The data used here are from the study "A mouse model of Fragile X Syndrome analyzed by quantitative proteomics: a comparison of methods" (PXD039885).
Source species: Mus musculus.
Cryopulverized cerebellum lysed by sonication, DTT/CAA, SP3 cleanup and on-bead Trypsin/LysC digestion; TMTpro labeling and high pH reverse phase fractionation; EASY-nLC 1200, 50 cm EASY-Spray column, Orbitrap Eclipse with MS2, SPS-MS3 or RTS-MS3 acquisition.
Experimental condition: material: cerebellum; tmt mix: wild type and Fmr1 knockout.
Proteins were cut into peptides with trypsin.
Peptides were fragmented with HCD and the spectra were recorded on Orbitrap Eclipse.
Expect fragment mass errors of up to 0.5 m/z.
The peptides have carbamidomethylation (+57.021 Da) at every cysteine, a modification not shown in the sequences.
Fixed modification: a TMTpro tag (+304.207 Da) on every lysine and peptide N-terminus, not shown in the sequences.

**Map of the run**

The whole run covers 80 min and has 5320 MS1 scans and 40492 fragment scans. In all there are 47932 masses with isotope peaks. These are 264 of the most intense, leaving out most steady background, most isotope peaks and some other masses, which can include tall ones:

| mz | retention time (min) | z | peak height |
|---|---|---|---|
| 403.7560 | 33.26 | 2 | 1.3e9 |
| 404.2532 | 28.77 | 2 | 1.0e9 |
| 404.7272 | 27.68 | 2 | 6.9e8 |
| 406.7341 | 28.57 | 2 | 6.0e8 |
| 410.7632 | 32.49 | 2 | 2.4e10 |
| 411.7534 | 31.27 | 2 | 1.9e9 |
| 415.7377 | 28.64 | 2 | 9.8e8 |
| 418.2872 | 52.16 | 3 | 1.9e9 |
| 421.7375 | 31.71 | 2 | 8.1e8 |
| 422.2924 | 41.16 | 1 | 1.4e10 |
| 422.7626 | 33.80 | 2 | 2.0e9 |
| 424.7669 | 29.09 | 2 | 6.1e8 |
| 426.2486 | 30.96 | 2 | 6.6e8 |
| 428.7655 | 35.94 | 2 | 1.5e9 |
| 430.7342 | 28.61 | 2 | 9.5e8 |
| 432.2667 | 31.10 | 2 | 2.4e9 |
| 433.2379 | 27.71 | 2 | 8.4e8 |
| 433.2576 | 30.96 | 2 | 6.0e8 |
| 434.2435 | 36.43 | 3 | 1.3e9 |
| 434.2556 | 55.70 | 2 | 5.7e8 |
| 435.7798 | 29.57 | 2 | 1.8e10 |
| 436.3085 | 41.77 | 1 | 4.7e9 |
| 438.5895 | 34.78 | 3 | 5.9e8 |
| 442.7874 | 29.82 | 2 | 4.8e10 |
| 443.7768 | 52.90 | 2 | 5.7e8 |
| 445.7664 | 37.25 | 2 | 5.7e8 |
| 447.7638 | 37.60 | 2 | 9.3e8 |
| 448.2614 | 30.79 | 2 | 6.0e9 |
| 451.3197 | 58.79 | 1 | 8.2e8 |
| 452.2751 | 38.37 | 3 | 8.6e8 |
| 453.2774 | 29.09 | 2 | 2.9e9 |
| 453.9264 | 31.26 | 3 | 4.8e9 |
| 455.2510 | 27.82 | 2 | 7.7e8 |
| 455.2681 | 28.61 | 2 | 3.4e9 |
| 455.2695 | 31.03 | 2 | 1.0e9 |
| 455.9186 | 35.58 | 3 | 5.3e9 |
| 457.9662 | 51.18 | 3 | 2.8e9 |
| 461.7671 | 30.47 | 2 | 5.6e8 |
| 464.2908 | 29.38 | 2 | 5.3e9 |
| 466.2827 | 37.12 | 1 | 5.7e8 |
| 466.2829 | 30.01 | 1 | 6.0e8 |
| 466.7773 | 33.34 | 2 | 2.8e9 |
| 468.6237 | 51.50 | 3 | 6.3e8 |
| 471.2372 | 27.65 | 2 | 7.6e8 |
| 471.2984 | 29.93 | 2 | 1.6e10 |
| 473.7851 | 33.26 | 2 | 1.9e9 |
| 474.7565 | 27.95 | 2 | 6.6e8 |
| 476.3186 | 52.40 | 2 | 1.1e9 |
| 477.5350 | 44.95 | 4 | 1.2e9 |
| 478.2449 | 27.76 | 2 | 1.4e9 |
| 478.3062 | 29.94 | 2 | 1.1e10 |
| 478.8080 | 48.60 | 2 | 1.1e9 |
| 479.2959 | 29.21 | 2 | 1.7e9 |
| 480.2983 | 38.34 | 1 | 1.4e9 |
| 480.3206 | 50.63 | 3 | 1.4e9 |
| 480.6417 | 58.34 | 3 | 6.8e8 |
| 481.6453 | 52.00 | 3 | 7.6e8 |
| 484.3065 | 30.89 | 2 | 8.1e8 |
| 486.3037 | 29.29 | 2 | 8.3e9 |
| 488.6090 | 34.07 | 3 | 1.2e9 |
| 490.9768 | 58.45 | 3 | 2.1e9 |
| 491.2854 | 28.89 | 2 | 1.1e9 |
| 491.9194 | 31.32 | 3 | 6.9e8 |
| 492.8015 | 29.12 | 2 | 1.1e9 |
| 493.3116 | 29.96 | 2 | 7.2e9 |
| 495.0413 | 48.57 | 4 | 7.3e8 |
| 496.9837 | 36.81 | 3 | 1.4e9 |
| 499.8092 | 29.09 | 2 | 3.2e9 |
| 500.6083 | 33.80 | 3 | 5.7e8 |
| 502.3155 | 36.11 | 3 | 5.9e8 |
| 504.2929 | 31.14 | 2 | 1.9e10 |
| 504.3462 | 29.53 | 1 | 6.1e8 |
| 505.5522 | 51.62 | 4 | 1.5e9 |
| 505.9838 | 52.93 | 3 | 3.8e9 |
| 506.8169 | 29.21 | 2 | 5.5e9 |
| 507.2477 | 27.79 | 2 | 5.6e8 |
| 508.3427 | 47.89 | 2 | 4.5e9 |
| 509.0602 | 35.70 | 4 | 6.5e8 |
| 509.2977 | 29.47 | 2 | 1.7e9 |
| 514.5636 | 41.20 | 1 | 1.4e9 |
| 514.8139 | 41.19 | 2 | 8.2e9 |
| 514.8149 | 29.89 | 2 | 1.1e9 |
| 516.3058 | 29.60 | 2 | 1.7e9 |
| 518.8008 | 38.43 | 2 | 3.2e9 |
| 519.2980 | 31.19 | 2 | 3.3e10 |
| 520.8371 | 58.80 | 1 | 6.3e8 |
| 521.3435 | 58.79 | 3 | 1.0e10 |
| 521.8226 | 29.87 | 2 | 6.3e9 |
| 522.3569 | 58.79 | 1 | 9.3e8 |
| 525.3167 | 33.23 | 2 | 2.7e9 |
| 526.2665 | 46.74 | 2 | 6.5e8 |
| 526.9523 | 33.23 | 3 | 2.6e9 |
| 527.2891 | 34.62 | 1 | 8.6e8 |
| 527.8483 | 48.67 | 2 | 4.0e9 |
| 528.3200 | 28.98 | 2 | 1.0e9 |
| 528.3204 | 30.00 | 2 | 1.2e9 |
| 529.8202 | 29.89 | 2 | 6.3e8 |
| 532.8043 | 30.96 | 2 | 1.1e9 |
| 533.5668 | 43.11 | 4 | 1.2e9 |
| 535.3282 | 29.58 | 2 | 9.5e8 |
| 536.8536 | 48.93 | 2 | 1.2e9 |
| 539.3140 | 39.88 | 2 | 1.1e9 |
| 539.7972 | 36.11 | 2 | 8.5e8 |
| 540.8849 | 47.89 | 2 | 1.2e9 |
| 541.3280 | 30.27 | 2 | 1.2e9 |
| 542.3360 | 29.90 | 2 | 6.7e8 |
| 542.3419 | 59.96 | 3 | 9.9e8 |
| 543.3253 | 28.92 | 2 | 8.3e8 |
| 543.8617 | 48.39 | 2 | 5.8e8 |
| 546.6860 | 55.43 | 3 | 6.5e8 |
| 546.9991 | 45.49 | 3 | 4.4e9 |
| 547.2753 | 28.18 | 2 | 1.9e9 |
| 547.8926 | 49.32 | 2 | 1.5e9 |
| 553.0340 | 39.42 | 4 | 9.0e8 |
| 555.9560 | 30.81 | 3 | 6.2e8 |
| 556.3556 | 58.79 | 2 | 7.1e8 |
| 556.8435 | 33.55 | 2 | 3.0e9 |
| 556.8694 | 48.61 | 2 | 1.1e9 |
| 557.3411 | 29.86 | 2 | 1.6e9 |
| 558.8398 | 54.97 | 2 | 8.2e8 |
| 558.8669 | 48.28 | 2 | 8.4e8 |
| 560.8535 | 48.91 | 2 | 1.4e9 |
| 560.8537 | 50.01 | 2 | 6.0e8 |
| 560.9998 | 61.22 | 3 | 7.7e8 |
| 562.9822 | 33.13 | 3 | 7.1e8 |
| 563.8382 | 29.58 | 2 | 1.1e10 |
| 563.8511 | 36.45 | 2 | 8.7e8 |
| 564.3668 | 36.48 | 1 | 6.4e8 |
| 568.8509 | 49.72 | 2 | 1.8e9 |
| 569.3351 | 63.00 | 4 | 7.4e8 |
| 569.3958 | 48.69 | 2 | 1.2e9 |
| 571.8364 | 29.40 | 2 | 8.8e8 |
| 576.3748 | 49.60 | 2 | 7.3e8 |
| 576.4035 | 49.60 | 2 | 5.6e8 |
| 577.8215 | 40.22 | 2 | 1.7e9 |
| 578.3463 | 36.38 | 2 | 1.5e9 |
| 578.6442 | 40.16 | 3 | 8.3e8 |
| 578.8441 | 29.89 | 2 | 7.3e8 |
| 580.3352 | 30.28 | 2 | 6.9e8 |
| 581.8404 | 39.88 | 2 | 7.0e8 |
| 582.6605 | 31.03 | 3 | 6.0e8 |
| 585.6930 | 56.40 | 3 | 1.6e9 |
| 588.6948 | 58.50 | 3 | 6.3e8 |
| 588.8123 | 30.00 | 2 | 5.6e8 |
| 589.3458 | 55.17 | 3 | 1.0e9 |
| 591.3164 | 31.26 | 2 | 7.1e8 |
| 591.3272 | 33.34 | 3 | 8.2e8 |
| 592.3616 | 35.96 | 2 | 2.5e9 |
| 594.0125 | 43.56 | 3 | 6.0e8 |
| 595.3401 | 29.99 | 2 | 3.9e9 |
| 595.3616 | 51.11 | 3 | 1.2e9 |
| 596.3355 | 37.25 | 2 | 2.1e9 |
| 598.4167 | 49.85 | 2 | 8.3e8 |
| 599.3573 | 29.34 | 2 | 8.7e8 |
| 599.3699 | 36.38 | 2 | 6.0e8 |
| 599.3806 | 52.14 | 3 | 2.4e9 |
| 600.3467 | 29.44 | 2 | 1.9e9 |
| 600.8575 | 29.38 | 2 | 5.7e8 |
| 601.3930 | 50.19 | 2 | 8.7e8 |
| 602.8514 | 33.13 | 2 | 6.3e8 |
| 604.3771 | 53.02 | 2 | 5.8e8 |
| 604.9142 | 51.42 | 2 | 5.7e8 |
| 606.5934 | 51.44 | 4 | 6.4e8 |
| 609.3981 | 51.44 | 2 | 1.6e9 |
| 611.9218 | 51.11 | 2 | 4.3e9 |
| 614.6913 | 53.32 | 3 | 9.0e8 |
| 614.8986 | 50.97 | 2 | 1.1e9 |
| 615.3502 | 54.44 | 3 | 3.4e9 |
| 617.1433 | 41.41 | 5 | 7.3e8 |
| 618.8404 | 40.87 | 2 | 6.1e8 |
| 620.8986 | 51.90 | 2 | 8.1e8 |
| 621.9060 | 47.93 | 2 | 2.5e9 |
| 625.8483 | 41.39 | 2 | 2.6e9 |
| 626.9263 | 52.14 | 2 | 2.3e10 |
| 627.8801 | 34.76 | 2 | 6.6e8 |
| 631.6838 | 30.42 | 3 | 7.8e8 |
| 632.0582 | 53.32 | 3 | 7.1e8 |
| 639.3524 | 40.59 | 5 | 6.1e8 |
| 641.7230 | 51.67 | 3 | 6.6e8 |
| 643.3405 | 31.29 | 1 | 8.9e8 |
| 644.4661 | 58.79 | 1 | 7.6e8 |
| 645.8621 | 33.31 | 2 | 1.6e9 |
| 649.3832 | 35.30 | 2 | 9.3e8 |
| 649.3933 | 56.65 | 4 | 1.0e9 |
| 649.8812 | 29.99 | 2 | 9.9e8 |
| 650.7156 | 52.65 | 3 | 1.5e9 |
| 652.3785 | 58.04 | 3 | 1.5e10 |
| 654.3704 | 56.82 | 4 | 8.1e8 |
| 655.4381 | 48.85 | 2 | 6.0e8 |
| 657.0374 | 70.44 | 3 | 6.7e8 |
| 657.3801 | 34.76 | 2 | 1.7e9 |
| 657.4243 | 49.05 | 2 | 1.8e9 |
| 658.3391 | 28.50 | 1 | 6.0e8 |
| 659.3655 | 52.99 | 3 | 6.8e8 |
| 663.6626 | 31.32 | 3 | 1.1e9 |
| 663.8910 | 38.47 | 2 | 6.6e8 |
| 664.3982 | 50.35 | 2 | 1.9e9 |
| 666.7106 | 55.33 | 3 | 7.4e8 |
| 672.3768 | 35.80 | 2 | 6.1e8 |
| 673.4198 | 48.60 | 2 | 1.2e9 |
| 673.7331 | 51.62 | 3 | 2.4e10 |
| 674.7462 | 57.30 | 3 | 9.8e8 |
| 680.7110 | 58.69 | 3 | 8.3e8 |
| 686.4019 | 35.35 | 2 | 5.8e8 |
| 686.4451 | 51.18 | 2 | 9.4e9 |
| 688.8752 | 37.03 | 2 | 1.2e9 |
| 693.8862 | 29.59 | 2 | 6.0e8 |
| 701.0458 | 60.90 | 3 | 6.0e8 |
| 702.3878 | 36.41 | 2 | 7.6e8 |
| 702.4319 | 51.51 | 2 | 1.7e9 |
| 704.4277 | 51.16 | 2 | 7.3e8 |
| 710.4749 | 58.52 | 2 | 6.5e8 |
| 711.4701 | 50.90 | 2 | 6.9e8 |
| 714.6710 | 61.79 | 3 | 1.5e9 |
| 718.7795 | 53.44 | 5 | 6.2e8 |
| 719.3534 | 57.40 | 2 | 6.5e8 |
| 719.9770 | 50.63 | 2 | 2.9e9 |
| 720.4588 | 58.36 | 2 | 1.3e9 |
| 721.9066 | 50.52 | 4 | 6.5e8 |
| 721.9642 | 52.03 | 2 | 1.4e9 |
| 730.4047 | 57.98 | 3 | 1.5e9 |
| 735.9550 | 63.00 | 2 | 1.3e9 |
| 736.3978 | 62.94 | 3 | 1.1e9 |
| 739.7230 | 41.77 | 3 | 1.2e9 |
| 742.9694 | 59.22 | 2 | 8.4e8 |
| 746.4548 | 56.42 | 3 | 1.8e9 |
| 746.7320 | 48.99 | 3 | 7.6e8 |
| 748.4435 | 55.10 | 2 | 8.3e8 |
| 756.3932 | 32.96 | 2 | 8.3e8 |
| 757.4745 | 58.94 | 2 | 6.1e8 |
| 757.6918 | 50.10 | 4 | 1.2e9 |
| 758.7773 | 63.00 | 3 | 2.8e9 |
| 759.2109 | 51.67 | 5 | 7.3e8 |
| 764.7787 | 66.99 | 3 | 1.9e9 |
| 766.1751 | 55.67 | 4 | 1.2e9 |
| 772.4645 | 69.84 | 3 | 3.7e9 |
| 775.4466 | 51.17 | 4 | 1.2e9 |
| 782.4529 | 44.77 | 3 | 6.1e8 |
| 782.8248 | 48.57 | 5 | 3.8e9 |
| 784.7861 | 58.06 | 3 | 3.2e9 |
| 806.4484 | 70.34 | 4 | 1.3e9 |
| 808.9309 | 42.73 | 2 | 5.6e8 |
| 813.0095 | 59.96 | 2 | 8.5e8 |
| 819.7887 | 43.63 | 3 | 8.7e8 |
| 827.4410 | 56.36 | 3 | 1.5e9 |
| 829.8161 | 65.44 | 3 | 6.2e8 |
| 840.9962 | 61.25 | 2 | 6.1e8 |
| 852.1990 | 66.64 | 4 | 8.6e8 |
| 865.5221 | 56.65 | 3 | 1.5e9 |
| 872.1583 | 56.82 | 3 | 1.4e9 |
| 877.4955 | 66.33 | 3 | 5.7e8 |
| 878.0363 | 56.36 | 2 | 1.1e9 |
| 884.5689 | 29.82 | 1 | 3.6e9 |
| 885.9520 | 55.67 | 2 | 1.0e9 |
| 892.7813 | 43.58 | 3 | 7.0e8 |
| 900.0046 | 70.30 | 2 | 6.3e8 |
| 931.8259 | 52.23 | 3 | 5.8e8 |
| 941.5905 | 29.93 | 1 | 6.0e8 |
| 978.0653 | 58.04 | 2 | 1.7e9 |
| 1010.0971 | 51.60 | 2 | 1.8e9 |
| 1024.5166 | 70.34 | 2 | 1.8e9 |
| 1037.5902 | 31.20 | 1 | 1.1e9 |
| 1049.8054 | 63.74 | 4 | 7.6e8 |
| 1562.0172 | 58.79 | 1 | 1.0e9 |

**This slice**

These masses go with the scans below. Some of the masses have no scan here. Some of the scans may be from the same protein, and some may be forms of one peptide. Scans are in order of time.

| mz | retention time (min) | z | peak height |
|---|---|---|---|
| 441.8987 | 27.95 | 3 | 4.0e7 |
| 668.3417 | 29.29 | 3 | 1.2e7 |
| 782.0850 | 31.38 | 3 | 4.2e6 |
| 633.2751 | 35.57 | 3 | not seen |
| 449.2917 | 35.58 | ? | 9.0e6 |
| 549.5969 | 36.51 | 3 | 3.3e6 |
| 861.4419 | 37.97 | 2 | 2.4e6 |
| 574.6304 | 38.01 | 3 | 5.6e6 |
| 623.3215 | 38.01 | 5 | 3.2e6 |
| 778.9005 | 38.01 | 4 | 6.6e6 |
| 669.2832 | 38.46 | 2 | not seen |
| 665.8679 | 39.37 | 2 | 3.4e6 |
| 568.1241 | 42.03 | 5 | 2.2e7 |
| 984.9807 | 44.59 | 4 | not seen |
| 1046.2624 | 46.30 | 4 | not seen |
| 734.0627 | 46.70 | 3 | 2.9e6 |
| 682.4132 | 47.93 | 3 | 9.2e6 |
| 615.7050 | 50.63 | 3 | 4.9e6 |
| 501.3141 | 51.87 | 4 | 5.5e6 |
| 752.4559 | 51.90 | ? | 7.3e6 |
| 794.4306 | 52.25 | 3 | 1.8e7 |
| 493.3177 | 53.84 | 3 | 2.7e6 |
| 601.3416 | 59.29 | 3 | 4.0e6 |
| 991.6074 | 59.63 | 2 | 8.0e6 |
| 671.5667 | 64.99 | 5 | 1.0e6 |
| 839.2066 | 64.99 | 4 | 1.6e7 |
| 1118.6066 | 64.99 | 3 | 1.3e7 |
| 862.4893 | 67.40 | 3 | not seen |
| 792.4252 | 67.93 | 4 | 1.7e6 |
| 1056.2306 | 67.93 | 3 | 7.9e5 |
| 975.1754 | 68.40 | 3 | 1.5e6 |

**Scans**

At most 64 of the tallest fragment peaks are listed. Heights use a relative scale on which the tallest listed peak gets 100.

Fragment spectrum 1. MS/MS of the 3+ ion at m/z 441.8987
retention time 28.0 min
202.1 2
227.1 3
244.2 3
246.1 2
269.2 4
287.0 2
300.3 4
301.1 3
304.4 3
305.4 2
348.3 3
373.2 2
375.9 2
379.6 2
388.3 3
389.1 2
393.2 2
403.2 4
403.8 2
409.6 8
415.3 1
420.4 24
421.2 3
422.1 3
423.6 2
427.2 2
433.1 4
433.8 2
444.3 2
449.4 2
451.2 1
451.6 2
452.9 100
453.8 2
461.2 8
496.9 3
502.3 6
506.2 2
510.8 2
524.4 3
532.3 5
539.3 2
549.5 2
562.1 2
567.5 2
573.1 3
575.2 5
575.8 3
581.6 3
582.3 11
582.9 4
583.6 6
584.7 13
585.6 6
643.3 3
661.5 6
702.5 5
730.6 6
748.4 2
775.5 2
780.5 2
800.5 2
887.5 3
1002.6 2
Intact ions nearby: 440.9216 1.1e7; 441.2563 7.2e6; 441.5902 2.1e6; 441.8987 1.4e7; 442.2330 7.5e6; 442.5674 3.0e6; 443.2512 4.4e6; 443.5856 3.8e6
Peak annotations: y_2 at 304.4, y_3 at 403.2, y_4 at 532.3, y_5 at 661.5, y_6^2 at 409.6, y_7^2 at 452.9, b_1 at 420.4, b_6-H2O at 1002.6
Candidates, best first:
#1 DSREEVER (highly likely)
From: Guanine nucleotide-binding protein-like 1 (Gnl1, P36916)

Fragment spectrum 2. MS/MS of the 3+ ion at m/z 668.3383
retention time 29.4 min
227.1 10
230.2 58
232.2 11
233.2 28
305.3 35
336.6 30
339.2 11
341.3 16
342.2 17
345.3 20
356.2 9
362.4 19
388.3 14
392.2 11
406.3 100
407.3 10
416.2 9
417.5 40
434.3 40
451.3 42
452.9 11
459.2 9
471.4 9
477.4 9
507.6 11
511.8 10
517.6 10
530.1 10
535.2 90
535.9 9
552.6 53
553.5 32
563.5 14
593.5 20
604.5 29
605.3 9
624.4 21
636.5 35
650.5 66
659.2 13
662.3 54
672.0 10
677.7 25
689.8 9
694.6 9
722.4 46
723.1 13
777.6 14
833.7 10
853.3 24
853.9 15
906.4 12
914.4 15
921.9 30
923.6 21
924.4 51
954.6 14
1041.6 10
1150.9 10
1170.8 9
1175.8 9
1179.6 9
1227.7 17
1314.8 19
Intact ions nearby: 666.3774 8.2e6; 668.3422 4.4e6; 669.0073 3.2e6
Peak annotations: y_1 at 451.3, y_2 at 552.6, y_5 at 833.7, y_5^2 at 417.5, y_8 at 1150.9, b_4 at 593.5, b_5 at 722.4, b_6 at 853.3, b_7 at 954.6, b_8 at 1041.6, b_9 at 1170.8, b_10 at 1227.7, b_11 at 1314.8, precursor-H2O^3 at 662.3
Candidates, best first:
#1 SGSGEMTSEGSHTK (almost certain)
From: Bridge-like lipid transfer protein family member 3B (Bltp3b, A2RSJ4)

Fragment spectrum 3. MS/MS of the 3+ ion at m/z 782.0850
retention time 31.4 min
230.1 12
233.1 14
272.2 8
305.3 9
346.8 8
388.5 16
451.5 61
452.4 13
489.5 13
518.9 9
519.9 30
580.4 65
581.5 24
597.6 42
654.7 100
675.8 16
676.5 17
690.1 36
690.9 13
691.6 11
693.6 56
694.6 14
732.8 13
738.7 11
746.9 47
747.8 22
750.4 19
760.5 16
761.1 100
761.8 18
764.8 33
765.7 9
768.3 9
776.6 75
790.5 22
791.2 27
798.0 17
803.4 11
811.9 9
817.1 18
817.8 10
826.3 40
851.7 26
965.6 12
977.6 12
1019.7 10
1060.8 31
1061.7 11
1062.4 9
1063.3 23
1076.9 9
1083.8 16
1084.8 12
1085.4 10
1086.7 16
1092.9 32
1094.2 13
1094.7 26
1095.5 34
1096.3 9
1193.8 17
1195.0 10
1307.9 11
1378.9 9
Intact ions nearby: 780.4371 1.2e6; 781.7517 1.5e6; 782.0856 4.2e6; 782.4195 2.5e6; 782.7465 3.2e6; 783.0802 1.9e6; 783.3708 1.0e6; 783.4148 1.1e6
Peak annotations: y_1 at 451.5, y_2 at 580.4, y_3 at 693.6, y_4 at 764.8, y_5 at 851.7, y_6 at 965.6, y_7^2 at 518.9, y_12^2 at 776.6, b_3 at 691.6, b_6 at 977.6, b_6^2 at 489.5, b_8 at 1193.8, b_8^2 at 597.6, b_9 at 1307.9, b_9^2 at 654.7, b_10 at 1378.9, b_10^2 at 690.1, b_11^2 at 746.9, b_12^2 at 790.5, b_13^2 at 826.3, y_7-NH3 at 1019.7, b_13-H2O^2 at 817.1, y_1 13C at 452.4, y_2 13C at 581.5, y_3 13C at 694.6, y_4 13C at 765.7
Candidates, best first:
#1 RTETANSENANSALEK via the M+1 peak (almost certain)
From: BEN domain-containing protein 6 (Bend6, Q6PFX2)

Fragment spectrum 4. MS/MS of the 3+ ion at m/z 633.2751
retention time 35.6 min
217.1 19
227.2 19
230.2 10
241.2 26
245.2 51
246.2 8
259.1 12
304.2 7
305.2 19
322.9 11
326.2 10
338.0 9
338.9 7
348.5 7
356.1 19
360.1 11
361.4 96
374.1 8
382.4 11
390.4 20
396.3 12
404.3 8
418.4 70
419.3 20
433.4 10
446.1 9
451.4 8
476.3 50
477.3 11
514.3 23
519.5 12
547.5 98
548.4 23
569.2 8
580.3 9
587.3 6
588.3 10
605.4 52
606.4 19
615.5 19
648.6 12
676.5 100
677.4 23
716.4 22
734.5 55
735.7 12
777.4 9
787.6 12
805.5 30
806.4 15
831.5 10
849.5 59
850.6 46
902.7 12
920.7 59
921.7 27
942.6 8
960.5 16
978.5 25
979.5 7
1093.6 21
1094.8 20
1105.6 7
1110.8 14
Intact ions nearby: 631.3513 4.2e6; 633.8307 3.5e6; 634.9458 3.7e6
Peak annotations: y_2 at 304.2, y_3 at 361.4, y_4 at 476.3, y_5 at 605.4, y_6 at 734.5, y_7 at 849.5, y_8 at 978.5, y_9 at 1093.6, b_1 at 418.4, b_4 at 805.5, b_5 at 920.7, y_5-H2O at 587.3, y_7-H2O at 831.5, y_8-H2O at 960.5, b_4-H2O at 787.6, b_5-H2O at 902.7, a_1 at 390.4, a_2 at 519.5, a_3 at 648.6, b_2 or y_9^2 at 547.5, b_3 or y_11^2 at 676.5, b_1 13C at 419.3, y_4 13C at 477.3, y_5 13C at 606.4, y_6 13C at 735.7, b_4 13C at 806.4, b_5 13C at 921.7, y_8 13C at 979.5
Candidates, best first:
#1 LEEEDEDEEDGER (almost certain)
From: Calpain-2 catalytic subunit (Capn2, O08529)

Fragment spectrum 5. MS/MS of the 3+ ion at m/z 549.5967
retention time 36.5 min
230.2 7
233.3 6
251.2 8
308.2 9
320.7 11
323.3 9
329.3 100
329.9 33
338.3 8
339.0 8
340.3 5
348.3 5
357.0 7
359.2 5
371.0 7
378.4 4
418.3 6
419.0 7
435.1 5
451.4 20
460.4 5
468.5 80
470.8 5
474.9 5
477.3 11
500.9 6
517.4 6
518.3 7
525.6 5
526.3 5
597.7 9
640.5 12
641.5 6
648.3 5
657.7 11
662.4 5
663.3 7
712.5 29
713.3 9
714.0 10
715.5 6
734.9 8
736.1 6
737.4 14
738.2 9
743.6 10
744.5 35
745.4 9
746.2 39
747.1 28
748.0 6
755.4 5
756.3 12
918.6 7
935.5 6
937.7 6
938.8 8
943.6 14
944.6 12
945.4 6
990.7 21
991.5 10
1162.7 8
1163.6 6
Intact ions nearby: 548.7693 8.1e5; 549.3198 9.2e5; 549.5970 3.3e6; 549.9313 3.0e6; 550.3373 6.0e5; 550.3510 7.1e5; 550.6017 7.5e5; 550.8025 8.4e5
Peak annotations: y_2 at 338.3, y_4 at 657.7, y_4^2 at 329.3, y_6 at 935.5, b_2 at 597.7, b_3 at 712.5, b_5 at 990.7, y_4-NH3 at 640.5, b_1 or y_6^2 at 468.5, y_4-NH3 13C at 641.5, b_3 13C at 713.3, b_5 13C at 991.5
Candidates, best first:
#1 YEDYDYRYR (highly likely)
From: Transformer-2 protein homolog alpha (Tra2a, E9QP00)

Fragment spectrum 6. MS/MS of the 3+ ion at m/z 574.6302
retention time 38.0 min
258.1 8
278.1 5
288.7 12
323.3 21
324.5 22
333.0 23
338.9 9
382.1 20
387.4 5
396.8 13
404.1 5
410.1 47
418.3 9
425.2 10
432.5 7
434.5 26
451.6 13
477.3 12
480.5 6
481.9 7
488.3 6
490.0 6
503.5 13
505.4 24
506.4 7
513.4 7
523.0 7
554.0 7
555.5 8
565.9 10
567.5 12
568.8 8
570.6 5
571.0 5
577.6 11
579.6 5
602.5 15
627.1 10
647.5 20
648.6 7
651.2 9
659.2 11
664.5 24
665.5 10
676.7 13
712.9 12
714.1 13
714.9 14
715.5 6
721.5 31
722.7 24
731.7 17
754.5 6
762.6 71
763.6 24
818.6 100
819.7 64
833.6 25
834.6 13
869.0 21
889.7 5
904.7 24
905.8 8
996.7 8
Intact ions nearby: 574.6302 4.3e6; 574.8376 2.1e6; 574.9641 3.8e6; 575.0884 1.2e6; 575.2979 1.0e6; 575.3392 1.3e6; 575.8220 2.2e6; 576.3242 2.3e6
Peak annotations: y_4 at 480.5, y_5 at 567.5, y_6 at 664.5, y_6^2 at 333.0, y_7 at 721.5, y_8 at 818.6, y_8^2 at 410.1, y_9 at 889.7, b_1 at 434.5, b_2 at 505.4, b_4 at 647.5, b_5 at 762.6, b_6 at 833.6, b_7 at 904.7, b_2 13C at 506.4, y_6 13C at 665.5, b_5 13C at 763.6, y_8 13C at 819.7, b_6 13C at 834.6, b_7 13C at 905.8
Candidates, best first:
#1 EAAADAAPGPSASFR (almost certain)
From: General transcription factor 3C polypeptide 4 (Gtf3c4, Q8BMQ2)

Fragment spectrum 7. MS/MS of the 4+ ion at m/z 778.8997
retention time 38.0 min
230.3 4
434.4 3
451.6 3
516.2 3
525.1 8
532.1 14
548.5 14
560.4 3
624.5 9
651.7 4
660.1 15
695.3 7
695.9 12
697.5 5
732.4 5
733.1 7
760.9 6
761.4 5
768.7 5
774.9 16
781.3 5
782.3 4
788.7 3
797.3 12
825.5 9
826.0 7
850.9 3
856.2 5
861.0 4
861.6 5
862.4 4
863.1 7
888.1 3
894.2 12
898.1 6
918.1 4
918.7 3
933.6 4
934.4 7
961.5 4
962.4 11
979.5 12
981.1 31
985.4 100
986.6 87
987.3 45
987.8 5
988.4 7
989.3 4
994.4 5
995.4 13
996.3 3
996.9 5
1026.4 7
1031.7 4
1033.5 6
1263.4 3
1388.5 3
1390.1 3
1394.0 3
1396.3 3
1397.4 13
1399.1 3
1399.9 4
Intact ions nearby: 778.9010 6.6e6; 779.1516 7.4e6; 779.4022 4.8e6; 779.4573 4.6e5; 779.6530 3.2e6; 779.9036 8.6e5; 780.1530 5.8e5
Peak annotations: y_2 at 548.5, y_5 at 918.7, y_12^2 at 797.3, y_14^2 at 898.1, y_15^2 at 933.6, y_22^3 at 894.2, b_6^2 at 525.1, b_7^2 at 560.4, b_8^2 at 624.5, b_9^2 at 660.1, b_10^2 at 695.3, b_11^2 at 760.9, b_12^2 at 825.5, b_13^2 at 861.0, b_14^2 at 918.1, b_15^2 at 961.5
Candidates, best first:
#1 EEREAEAQAAMEANSEGSLTRPK (almost certain)
From: Complexin-1 (Cplx1, P63040)

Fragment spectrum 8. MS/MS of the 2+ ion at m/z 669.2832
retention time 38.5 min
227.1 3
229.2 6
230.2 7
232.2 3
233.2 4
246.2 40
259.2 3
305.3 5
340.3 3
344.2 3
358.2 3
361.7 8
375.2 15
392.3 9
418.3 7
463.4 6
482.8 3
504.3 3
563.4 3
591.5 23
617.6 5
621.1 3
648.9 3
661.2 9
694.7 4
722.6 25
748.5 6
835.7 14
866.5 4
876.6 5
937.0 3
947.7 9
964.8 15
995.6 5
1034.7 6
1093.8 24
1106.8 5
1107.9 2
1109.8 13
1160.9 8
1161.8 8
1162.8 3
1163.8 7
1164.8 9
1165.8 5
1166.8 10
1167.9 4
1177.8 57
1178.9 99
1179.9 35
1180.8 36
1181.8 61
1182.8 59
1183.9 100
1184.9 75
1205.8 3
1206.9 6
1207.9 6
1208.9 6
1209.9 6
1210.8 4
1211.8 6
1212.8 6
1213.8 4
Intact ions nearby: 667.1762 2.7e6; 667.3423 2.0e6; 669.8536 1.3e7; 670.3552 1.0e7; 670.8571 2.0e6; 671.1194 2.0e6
Peak annotations: none
Candidates, best first: none found

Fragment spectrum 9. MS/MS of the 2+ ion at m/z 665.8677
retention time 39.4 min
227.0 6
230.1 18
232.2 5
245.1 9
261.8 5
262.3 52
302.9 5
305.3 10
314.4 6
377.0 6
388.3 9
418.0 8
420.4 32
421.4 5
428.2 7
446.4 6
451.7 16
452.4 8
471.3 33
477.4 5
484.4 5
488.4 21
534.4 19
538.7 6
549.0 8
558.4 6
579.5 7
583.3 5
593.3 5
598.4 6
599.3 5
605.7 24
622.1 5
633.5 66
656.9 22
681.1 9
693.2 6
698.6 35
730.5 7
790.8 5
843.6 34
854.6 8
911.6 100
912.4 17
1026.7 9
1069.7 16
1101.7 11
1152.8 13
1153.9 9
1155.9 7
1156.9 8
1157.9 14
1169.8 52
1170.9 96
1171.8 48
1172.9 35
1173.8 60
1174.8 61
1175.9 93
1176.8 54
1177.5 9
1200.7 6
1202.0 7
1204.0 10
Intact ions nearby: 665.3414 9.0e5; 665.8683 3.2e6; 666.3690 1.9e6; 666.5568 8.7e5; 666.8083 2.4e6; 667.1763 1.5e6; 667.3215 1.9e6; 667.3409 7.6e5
Peak annotations: y_2 at 262.3, y_4 at 488.4, y_6 at 698.6, y_8 at 854.6, y_9 at 911.6, b_1 at 420.4, b_2 at 477.4, b_3 at 534.4, b_4 at 633.5, b_5 at 730.5, b_6 at 843.6, b_8 at 1069.7, precursor-H2O^2 at 656.9, b_1 13C at 421.4
Candidates, best first:
#1 DGGVPLPESR (almost certain)
From: BTB/POZ domain-containing adapter for CUL3-mediated RhoA degradation protein 3 (Kctd10, Q922M3)

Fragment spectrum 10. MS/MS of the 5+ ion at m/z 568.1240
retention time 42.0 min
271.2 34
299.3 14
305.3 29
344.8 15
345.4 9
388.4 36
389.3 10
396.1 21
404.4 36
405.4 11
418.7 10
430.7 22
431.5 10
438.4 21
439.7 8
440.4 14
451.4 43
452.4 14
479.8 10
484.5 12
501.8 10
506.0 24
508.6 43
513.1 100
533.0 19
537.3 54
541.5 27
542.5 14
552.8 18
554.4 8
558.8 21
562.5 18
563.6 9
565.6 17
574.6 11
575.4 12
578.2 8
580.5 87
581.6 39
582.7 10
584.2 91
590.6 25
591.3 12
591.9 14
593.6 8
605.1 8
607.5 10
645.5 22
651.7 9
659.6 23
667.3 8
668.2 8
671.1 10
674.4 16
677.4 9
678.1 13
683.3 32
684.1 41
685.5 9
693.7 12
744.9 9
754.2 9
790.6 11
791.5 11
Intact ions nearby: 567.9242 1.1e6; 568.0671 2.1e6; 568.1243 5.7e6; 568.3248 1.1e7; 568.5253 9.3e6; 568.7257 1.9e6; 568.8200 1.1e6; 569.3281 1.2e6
Peak annotations: y_1 at 451.4, y_2 at 580.5, y_3 at 693.7, y_4 at 790.6, b_1 at 404.4, b_2 at 541.5, b_2^2 at 271.2, b_7^2 at 590.6, b_12^3 at 683.3, b_1 13C at 405.4, y_1 13C at 452.4, y_2 13C at 581.6
Candidates, best first:
#1 VHFFTQDHKPSNPLEK (almost certain)
From: Protein phosphatase 1A (Ppm1a, P49443)

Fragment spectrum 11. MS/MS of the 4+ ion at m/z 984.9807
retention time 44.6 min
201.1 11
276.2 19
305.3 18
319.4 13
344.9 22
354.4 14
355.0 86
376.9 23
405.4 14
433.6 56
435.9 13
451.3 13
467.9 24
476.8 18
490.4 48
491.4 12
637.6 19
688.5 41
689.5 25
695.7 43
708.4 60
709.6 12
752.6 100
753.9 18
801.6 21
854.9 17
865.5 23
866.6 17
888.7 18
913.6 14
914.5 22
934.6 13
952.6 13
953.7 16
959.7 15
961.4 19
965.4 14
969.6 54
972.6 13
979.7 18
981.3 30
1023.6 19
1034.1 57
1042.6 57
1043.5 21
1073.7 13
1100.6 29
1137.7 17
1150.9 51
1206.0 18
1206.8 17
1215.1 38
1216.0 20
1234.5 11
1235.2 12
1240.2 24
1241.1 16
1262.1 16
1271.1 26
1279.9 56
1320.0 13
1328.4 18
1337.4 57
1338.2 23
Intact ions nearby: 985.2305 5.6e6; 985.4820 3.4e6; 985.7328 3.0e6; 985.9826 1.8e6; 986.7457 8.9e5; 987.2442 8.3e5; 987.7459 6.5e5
Peak annotations: y_1 at 451.3, y_3 at 708.4, y_3^2 at 355.0, y_5 at 979.7, y_21^3 at 972.6, b_2 at 490.4, b_3 at 637.6, b_4 at 752.6, b_5 at 865.5, b_6 at 952.6, b_7 at 1023.6, b_8 at 1137.7, a_1 at 405.4, b_2 13C at 491.4, y_3 13C at 709.6
Candidates, best first:
#1 QGM(ox)DLSANQDEETDQETFQLEIDRDTRK (highly likely)
From: Fascin (Fscn1, Q61553)

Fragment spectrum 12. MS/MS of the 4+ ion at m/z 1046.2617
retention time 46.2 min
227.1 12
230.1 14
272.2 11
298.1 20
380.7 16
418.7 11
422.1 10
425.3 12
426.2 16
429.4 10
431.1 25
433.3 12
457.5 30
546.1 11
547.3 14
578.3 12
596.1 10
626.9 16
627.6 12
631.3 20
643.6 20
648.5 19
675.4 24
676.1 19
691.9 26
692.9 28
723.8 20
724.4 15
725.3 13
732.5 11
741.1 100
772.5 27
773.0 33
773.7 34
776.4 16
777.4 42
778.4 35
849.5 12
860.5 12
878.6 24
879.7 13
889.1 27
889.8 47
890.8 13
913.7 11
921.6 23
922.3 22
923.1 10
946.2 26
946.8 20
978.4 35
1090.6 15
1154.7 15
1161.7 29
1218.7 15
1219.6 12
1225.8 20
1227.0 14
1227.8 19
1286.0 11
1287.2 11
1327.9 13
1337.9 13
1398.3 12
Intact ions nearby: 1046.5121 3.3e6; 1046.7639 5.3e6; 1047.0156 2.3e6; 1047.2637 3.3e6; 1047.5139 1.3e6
Peak annotations: y_2 at 272.2, y_8 at 913.7, y_8^2 at 457.5, b_1 at 433.3, b_2 at 547.3, b_3 at 648.5, b_4 at 777.4, b_5 at 878.6, b_7 at 1154.7, b_8 at 1225.8, b_5-H2O at 860.5, b_5 13C at 879.7
Candidates, best first:
#1 QNTETM(ox)EATTQQDVDTDLPEAPPPPLEPAVM(ox)ARPR (highly likely)
From: Cell cycle and apoptosis regulator protein 2 (Ccar2, Q8VDP4)

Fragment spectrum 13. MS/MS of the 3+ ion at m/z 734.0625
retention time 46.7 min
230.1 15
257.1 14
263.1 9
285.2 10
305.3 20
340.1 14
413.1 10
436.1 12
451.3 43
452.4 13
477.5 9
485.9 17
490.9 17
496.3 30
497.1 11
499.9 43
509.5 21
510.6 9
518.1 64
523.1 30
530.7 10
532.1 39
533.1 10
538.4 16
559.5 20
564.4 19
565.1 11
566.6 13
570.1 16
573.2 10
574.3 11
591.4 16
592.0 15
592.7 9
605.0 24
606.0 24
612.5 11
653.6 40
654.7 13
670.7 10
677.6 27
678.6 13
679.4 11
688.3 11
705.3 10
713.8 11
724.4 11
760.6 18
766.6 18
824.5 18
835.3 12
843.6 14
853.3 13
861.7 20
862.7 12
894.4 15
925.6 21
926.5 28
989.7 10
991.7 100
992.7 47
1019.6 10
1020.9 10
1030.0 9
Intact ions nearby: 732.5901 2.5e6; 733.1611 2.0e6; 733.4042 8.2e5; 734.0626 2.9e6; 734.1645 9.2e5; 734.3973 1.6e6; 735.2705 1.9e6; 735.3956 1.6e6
Peak annotations: y_1 at 451.3, y_2 at 566.6, y_3 at 653.6, y_4 at 766.6, y_6 at 894.4, y_7 at 991.7, y_7^2 at 496.3, y_8^2 at 570.1, b_2 at 564.4, b_3 at 677.6, b_4 at 824.5, b_5 at 925.6, b_6^2 at 532.1, y_1 13C at 452.4, y_3 13C at 654.7, b_3 13C at 678.6, y_7 13C at 992.7
Candidates, best first:
#1 MQIM(ox)THFPGAISDK (highly likely)
From: D-beta-hydroxybutyrate dehydrogenase, mitochondrial (Bdh1, Q80XN0)

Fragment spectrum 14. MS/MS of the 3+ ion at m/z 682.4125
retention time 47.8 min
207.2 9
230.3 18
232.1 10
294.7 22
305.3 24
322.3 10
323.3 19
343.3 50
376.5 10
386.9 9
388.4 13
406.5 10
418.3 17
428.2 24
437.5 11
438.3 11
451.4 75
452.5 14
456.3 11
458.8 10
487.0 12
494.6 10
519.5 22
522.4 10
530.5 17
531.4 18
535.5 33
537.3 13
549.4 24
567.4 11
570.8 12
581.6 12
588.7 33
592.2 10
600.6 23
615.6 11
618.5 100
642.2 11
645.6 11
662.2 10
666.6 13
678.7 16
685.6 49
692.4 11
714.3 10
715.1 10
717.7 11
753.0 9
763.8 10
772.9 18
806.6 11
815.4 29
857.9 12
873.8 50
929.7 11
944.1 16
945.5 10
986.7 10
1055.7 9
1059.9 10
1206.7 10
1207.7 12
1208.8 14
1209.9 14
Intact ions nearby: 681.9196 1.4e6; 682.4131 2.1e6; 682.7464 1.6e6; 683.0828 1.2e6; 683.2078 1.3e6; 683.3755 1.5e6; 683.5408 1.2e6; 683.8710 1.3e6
Peak annotations: y_1 at 451.4, y_2 at 588.7, y_3 at 685.6, y_3^2 at 343.3, y_4^2 at 386.9, y_7 at 1059.9, y_7^2 at 530.5, y_9^2 at 615.6, b_1 at 418.3, b_2 at 519.5, b_3 at 618.5, b_7 at 986.7, b_3-H2O at 600.6, y_5^2 or b_6^2 at 437.5, y_5 or b_6 at 873.8, y_1 13C at 452.5
Candidates, best first:
#1 LTVPTGLSVTSPHK (almost certain)
From: Anion exchange protein 3 (Slc4a3, P16283)

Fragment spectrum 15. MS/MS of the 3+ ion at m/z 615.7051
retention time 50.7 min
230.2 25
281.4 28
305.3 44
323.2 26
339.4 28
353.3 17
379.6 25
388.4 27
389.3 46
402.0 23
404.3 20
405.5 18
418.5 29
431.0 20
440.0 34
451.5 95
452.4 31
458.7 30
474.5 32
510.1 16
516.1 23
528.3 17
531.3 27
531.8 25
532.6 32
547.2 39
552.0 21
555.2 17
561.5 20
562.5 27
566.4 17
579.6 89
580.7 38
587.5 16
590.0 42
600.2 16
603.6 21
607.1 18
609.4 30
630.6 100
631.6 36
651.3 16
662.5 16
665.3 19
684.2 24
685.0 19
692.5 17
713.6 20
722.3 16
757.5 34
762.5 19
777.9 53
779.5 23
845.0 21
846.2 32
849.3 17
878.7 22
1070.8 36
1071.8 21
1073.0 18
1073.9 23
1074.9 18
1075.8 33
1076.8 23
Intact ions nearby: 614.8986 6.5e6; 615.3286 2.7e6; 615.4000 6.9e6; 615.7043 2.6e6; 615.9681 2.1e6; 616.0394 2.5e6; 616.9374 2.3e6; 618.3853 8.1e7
Peak annotations: y_1 at 451.5, y_2 at 579.6, y_3 at 692.5, y_4 at 779.5, b_1 at 418.5, b_3 at 630.6, b_4 at 777.9, b_5 at 878.7, b_5^2 at 440.0, y_2-H2O at 561.5, y_2-NH3 at 562.5, b_5-H2O^2 at 431.0, b_6-H2O^2 at 474.5, y_1 13C at 452.4, y_2 13C at 580.7, b_3 13C at 631.6
Candidates, best first:
#1 LLVM(ox)TSTSLQK (almost certain)
From: Huntingtin-interacting protein 1-related protein (Hip1r, Q9JKY5)

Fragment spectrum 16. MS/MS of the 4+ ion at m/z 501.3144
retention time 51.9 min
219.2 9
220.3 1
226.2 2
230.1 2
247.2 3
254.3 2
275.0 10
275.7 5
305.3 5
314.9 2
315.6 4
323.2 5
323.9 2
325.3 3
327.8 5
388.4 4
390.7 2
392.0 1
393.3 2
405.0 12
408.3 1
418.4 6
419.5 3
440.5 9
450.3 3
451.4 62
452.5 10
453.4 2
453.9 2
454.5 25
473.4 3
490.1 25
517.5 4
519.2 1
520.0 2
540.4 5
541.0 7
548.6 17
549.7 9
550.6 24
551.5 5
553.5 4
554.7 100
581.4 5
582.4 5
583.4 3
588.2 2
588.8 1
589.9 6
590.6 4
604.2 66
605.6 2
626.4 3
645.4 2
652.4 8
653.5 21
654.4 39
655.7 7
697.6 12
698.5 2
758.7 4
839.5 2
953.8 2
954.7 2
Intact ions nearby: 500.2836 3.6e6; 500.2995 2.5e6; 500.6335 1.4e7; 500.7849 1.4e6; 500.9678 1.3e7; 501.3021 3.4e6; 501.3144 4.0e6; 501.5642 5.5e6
Peak annotations: y_1 at 451.4, y_2 at 550.6, y_3 at 697.6, y_7^2 at 548.6, b_1 at 418.4, b_2 at 517.5, b_3 at 654.4, b_5^2 at 405.0, b_6^2 at 454.5, b_7^2 at 490.1, b_8^2 at 554.7, b_9^2 at 604.2, b_10^2 at 653.5, y_1 13C at 452.5, y_2 13C at 551.5, y_3 13C at 698.5
Candidates, best first:
#1 LVHPGVAEVVFVK (almost certain)
From: Polymerase delta-interacting protein 3 (Poldip3, Q8BG81)

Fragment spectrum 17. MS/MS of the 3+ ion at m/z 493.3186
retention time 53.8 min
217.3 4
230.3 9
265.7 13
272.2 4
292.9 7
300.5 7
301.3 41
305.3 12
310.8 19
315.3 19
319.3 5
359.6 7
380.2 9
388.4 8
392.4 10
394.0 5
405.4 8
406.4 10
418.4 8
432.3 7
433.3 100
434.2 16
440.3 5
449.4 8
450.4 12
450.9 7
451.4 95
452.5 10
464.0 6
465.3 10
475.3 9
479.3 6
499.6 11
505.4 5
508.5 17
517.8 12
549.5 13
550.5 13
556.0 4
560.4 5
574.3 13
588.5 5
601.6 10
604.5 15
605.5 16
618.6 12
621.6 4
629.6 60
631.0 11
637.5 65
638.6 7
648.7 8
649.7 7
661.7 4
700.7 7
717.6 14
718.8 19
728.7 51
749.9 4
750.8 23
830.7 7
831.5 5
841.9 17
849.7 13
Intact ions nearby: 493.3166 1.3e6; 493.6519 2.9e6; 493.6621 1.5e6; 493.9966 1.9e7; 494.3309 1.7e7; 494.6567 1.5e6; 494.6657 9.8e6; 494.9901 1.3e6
Peak annotations: y_1 at 451.4, y_2 at 637.5, y_3 at 750.8, y_4 at 849.7, b_1 at 433.3, b_3 at 629.6, b_4 at 728.7, b_5 at 841.9, a_1 at 405.4, a_3 at 601.6, b_1 13C at 434.2, y_1 13C at 452.5, y_2 13C at 638.6
Candidates, best first:
#1 QPVVLWK (highly likely)
From: General transcription factor 3C polypeptide 4 (Gtf3c4, Q8BMQ2)

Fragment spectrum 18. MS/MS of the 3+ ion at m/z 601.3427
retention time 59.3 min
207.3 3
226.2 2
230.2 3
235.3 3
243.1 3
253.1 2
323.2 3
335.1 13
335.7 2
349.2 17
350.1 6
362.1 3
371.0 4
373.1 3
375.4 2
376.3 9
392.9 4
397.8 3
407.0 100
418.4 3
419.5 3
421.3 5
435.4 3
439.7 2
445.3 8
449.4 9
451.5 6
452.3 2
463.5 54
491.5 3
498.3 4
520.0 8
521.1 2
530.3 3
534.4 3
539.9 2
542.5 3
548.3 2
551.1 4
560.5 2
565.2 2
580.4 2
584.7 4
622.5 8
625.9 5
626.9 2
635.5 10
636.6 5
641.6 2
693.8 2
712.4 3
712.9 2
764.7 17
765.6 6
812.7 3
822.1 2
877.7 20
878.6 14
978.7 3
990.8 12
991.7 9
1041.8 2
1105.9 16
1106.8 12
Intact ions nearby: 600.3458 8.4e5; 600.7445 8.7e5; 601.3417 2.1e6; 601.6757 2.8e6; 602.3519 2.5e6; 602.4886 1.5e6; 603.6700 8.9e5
Peak annotations: y_3 at 421.3, y_4 at 534.4, y_5 at 635.5, y_6 at 764.7, y_7 at 877.7, y_7^2 at 439.7, y_8 at 990.8, y_9 at 1105.9, b_1 at 376.3, b_3 at 560.5, b_4^2 at 349.2, b_5 at 812.7, b_5^2 at 407.0, b_7^2 at 520.0, b_8^2 at 584.7, b_3-H2O at 542.5, a_2 at 435.4, b_2 or b_6^2 at 463.5, y_5 13C at 636.6, y_6 13C at 765.6, y_7 13C at 878.6, y_8 13C at 991.7, y_9 13C at 1106.8
Candidates, best first:
#1 ASPHDILETIFVR (almost certain)
From: Autophagy-related protein 13 (Atg13, Q91YI1)

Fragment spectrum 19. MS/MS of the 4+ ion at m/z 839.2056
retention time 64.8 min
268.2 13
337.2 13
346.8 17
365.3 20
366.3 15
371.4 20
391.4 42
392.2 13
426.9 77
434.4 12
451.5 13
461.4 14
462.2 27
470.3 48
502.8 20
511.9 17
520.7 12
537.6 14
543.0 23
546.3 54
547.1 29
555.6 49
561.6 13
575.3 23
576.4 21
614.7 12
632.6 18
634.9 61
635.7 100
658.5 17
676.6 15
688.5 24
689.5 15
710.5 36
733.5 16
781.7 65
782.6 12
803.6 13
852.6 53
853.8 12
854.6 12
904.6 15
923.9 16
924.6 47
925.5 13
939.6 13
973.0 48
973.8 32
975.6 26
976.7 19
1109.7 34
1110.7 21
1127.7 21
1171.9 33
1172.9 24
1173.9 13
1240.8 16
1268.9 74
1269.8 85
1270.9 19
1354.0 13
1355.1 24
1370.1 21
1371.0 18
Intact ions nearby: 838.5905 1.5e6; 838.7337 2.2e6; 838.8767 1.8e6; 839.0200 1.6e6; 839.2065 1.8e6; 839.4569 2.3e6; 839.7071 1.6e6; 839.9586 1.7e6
Peak annotations: y_5 at 575.3, y_6 at 688.5, y_7 at 803.6, y_8 at 904.6, y_9 at 975.6, y_11 at 1171.9, y_12 at 1268.9, y_13 at 1370.1, y_19^2 at 973.0, b_4 at 710.5, b_5 at 781.7, b_6 at 852.6, b_7 at 939.6, b_9 at 1127.7, b_10 at 1240.8, b_11 at 1354.0, b_9-H2O at 1109.7, a_1 at 391.4, y_4-H2O or b_7^2 at 470.3, b_5 13C at 782.6, b_6 13C at 853.8, y_9 13C at 976.7, y_11 13C at 1172.9, y_13 13C at 1371.0
Candidates, best first:
#1 NFSGAASTSLLGPPPGLLTPPVATDLSQNAR (almost certain)
From: Cell cycle and apoptosis regulator protein 2 (Ccar2, Q8VDP4)

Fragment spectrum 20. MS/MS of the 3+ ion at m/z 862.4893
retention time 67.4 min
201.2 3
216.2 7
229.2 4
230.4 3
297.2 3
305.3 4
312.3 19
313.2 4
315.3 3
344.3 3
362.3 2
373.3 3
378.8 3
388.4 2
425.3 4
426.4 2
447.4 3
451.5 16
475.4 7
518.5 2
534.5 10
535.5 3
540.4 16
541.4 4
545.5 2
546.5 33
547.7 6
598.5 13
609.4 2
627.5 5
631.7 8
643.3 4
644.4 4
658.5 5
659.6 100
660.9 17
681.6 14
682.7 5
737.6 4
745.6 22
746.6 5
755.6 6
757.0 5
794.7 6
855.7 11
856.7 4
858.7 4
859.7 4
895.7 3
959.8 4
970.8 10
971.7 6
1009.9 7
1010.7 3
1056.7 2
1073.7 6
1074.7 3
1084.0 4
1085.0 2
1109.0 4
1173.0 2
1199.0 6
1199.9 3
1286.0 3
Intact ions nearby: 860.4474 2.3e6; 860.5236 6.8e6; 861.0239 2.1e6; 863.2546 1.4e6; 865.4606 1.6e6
Peak annotations: y_1 at 451.5, y_2 at 598.5, y_3 at 745.6, y_4 at 858.7, y_5 at 959.8, y_6 at 1073.7, b_1 at 362.3, b_2 at 475.4, b_3 at 546.5, b_4 at 659.6, b_6 at 855.7, b_7 at 970.8, b_9 at 1199.0, b_10 at 1286.0, b_12^2 at 757.0, a_2 at 447.4, a_3 at 518.5, y_3 13C at 746.6, b_6 13C at 856.7, b_7 13C at 971.7, y_6 13C at 1074.7, b_9 13C at 1199.9
Candidates, best first:
#1 GIAIPVDLDSQVNTLFM(ox)K (almost certain)
From: Inositol 1,4,5-trisphosphate-gated calcium channel ITPR2 (Itpr2, Q9Z329)

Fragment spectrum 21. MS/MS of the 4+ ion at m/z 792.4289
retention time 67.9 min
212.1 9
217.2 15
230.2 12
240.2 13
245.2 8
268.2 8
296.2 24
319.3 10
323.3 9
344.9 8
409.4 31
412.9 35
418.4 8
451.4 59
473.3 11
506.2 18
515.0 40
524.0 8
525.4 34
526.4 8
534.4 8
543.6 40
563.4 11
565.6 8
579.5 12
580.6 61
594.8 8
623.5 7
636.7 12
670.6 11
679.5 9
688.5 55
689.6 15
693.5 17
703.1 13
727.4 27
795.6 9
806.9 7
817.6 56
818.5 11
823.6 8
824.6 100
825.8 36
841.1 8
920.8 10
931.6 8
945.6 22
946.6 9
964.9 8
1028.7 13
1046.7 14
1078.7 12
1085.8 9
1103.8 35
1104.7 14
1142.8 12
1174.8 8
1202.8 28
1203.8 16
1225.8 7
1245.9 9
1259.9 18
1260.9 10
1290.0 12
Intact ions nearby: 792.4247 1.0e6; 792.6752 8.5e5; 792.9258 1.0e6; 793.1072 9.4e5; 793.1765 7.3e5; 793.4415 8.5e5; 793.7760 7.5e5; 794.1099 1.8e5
Peak annotations: y_1 at 451.4, y_2 at 580.6, y_3 at 727.4, y_4 at 824.6, y_4^2 at 412.9, y_6 at 1028.7, y_6^2 at 515.0, y_7 at 1142.8, y_8 at 1290.0, b_2 at 525.4, b_3 at 688.5, b_4 at 817.6, b_4^2 at 409.4, b_5 at 945.6, b_6 at 1046.7, b_7 at 1103.8, b_8 at 1202.8, b_9 at 1259.9, b_3-H2O at 670.6, a_8 at 1174.8, b_2 13C at 526.4, b_3 13C at 689.6, b_4 13C at 818.5, y_4 13C at 825.8, b_5 13C at 946.6, b_7 13C at 1104.7, b_8 13C at 1203.8, b_9 13C at 1260.9
Candidates, best first:
#1 GYYEQTGVGPLPVVLFNGM(ox)PFEK (highly likely)
From: UDP-glucose:glycoprotein glucosyltransferase 1 (Uggt1, Q6P5E4)

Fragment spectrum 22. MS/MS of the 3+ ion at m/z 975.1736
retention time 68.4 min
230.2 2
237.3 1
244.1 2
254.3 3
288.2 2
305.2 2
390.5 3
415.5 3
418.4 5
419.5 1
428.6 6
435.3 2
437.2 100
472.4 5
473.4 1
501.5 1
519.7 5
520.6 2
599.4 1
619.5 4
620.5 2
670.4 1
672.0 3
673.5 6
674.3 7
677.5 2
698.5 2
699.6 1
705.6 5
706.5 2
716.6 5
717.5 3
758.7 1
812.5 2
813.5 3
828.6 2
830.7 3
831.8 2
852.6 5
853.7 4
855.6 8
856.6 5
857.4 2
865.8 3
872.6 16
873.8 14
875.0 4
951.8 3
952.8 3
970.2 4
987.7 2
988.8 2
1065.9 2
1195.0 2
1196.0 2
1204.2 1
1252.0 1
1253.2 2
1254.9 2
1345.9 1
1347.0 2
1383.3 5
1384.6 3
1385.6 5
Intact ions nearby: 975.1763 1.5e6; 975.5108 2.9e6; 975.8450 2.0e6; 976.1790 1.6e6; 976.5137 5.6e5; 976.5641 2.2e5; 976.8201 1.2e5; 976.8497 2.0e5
Peak annotations: y_4 at 472.4, y_5 at 619.5, y_7 at 872.6, y_7^2 at 437.2, y_11^2 at 673.5, y_15^2 at 865.8, b_1 at 418.4, b_3 at 705.6, b_4 at 852.6, b_5 at 951.8, y_7-NH3 at 855.6, a_1 at 390.5, b_1 13C at 419.5, y_4 13C at 473.4, b_3 13C at 706.5
Candidates, best first:
#1 LTWFVNEGLVDGWDDPRFPTVR (almost certain)
From: Bifunctional glutamate/proline--tRNA ligase (Eprs1, Q8CGC7)

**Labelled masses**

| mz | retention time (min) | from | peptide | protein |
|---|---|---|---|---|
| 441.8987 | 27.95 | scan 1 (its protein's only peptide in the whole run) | DSREEVER | Gnl1 (rests on one peptide) |
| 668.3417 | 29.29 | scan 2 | SGSGEMTSEGSHTK | Bltp3b |
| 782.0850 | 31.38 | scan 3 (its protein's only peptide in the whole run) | RTETANSENANSALEK via the M+1 peak | Bend6 (rests on one peptide) |
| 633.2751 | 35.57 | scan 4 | LEEEDEDEEDGER | Capn2 |
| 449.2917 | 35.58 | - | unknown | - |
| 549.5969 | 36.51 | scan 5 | YEDYDYRYR | Tra2a |
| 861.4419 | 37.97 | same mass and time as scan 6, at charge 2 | EAAADAAPGPSASFR | Gtf3c4 |
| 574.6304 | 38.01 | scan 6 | EAAADAAPGPSASFR | Gtf3c4 |
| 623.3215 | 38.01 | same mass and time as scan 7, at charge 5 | EEREAEAQAAMEANSEGSLTRPK | Cplx1 |
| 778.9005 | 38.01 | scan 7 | EEREAEAQAAMEANSEGSLTRPK | Cplx1 |
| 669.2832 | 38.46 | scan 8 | unknown | - |
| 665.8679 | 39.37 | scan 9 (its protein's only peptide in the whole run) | DGGVPLPESR | Kctd10 (rests on one peptide) |
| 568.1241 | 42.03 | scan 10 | VHFFTQDHKPSNPLEK | Ppm1a |
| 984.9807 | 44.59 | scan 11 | QGM(ox)DLSANQDEETDQETFQLEIDRDTRK | Fscn1 |
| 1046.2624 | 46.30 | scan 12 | QNTETM(ox)EATTQQDVDTDLPEAPPPPLEPAVM(ox)ARPR | Ccar2 |
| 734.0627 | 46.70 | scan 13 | MQIM(ox)THFPGAISDK | Bdh1 |
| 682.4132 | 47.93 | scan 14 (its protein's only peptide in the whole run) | LTVPTGLSVTSPHK | Slc4a3 (rests on one peptide) |
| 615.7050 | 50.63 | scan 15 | LLVM(ox)TSTSLQK | Hip1r |
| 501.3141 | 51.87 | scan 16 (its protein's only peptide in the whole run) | LVHPGVAEVVFVK | Poldip3 (rests on one peptide) |
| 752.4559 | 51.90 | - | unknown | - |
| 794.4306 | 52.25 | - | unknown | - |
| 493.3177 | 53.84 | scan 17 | QPVVLWK | Gtf3c4 |
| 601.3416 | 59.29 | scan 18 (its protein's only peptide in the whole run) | ASPHDILETIFVR | Atg13 (rests on one peptide) |
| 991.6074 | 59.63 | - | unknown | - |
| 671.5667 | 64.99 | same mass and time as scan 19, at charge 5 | NFSGAASTSLLGPPPGLLTPPVATDLSQNAR | Ccar2 |
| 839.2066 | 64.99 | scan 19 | NFSGAASTSLLGPPPGLLTPPVATDLSQNAR | Ccar2 |
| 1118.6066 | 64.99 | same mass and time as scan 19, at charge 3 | NFSGAASTSLLGPPPGLLTPPVATDLSQNAR | Ccar2 |
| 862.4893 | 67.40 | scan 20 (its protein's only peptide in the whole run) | GIAIPVDLDSQVNTLFM(ox)K | Itpr2 (rests on one peptide) |
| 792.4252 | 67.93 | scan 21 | GYYEQTGVGPLPVVLFNGM(ox)PFEK | Uggt1 |
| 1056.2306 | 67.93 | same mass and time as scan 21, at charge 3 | GYYEQTGVGPLPVVLFNGM(ox)PFEK | Uggt1 |
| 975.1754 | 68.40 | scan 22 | LTWFVNEGLVDGWDDPRFPTVR | Eprs1 |

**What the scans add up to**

- Scans 6 and 17: 2 peptides of General transcription factor 3C polypeptide 4 (Gtf3c4, Q8BMQ2). These scans cover residues 30-44 and 354-360 of its 817 residues.
- Scans 12 and 19: 2 peptides of Cell cycle and apoptosis regulator protein 2 (Ccar2, Q8VDP4). These scans cover residues 17-47 and 479-513 of its 922 residues.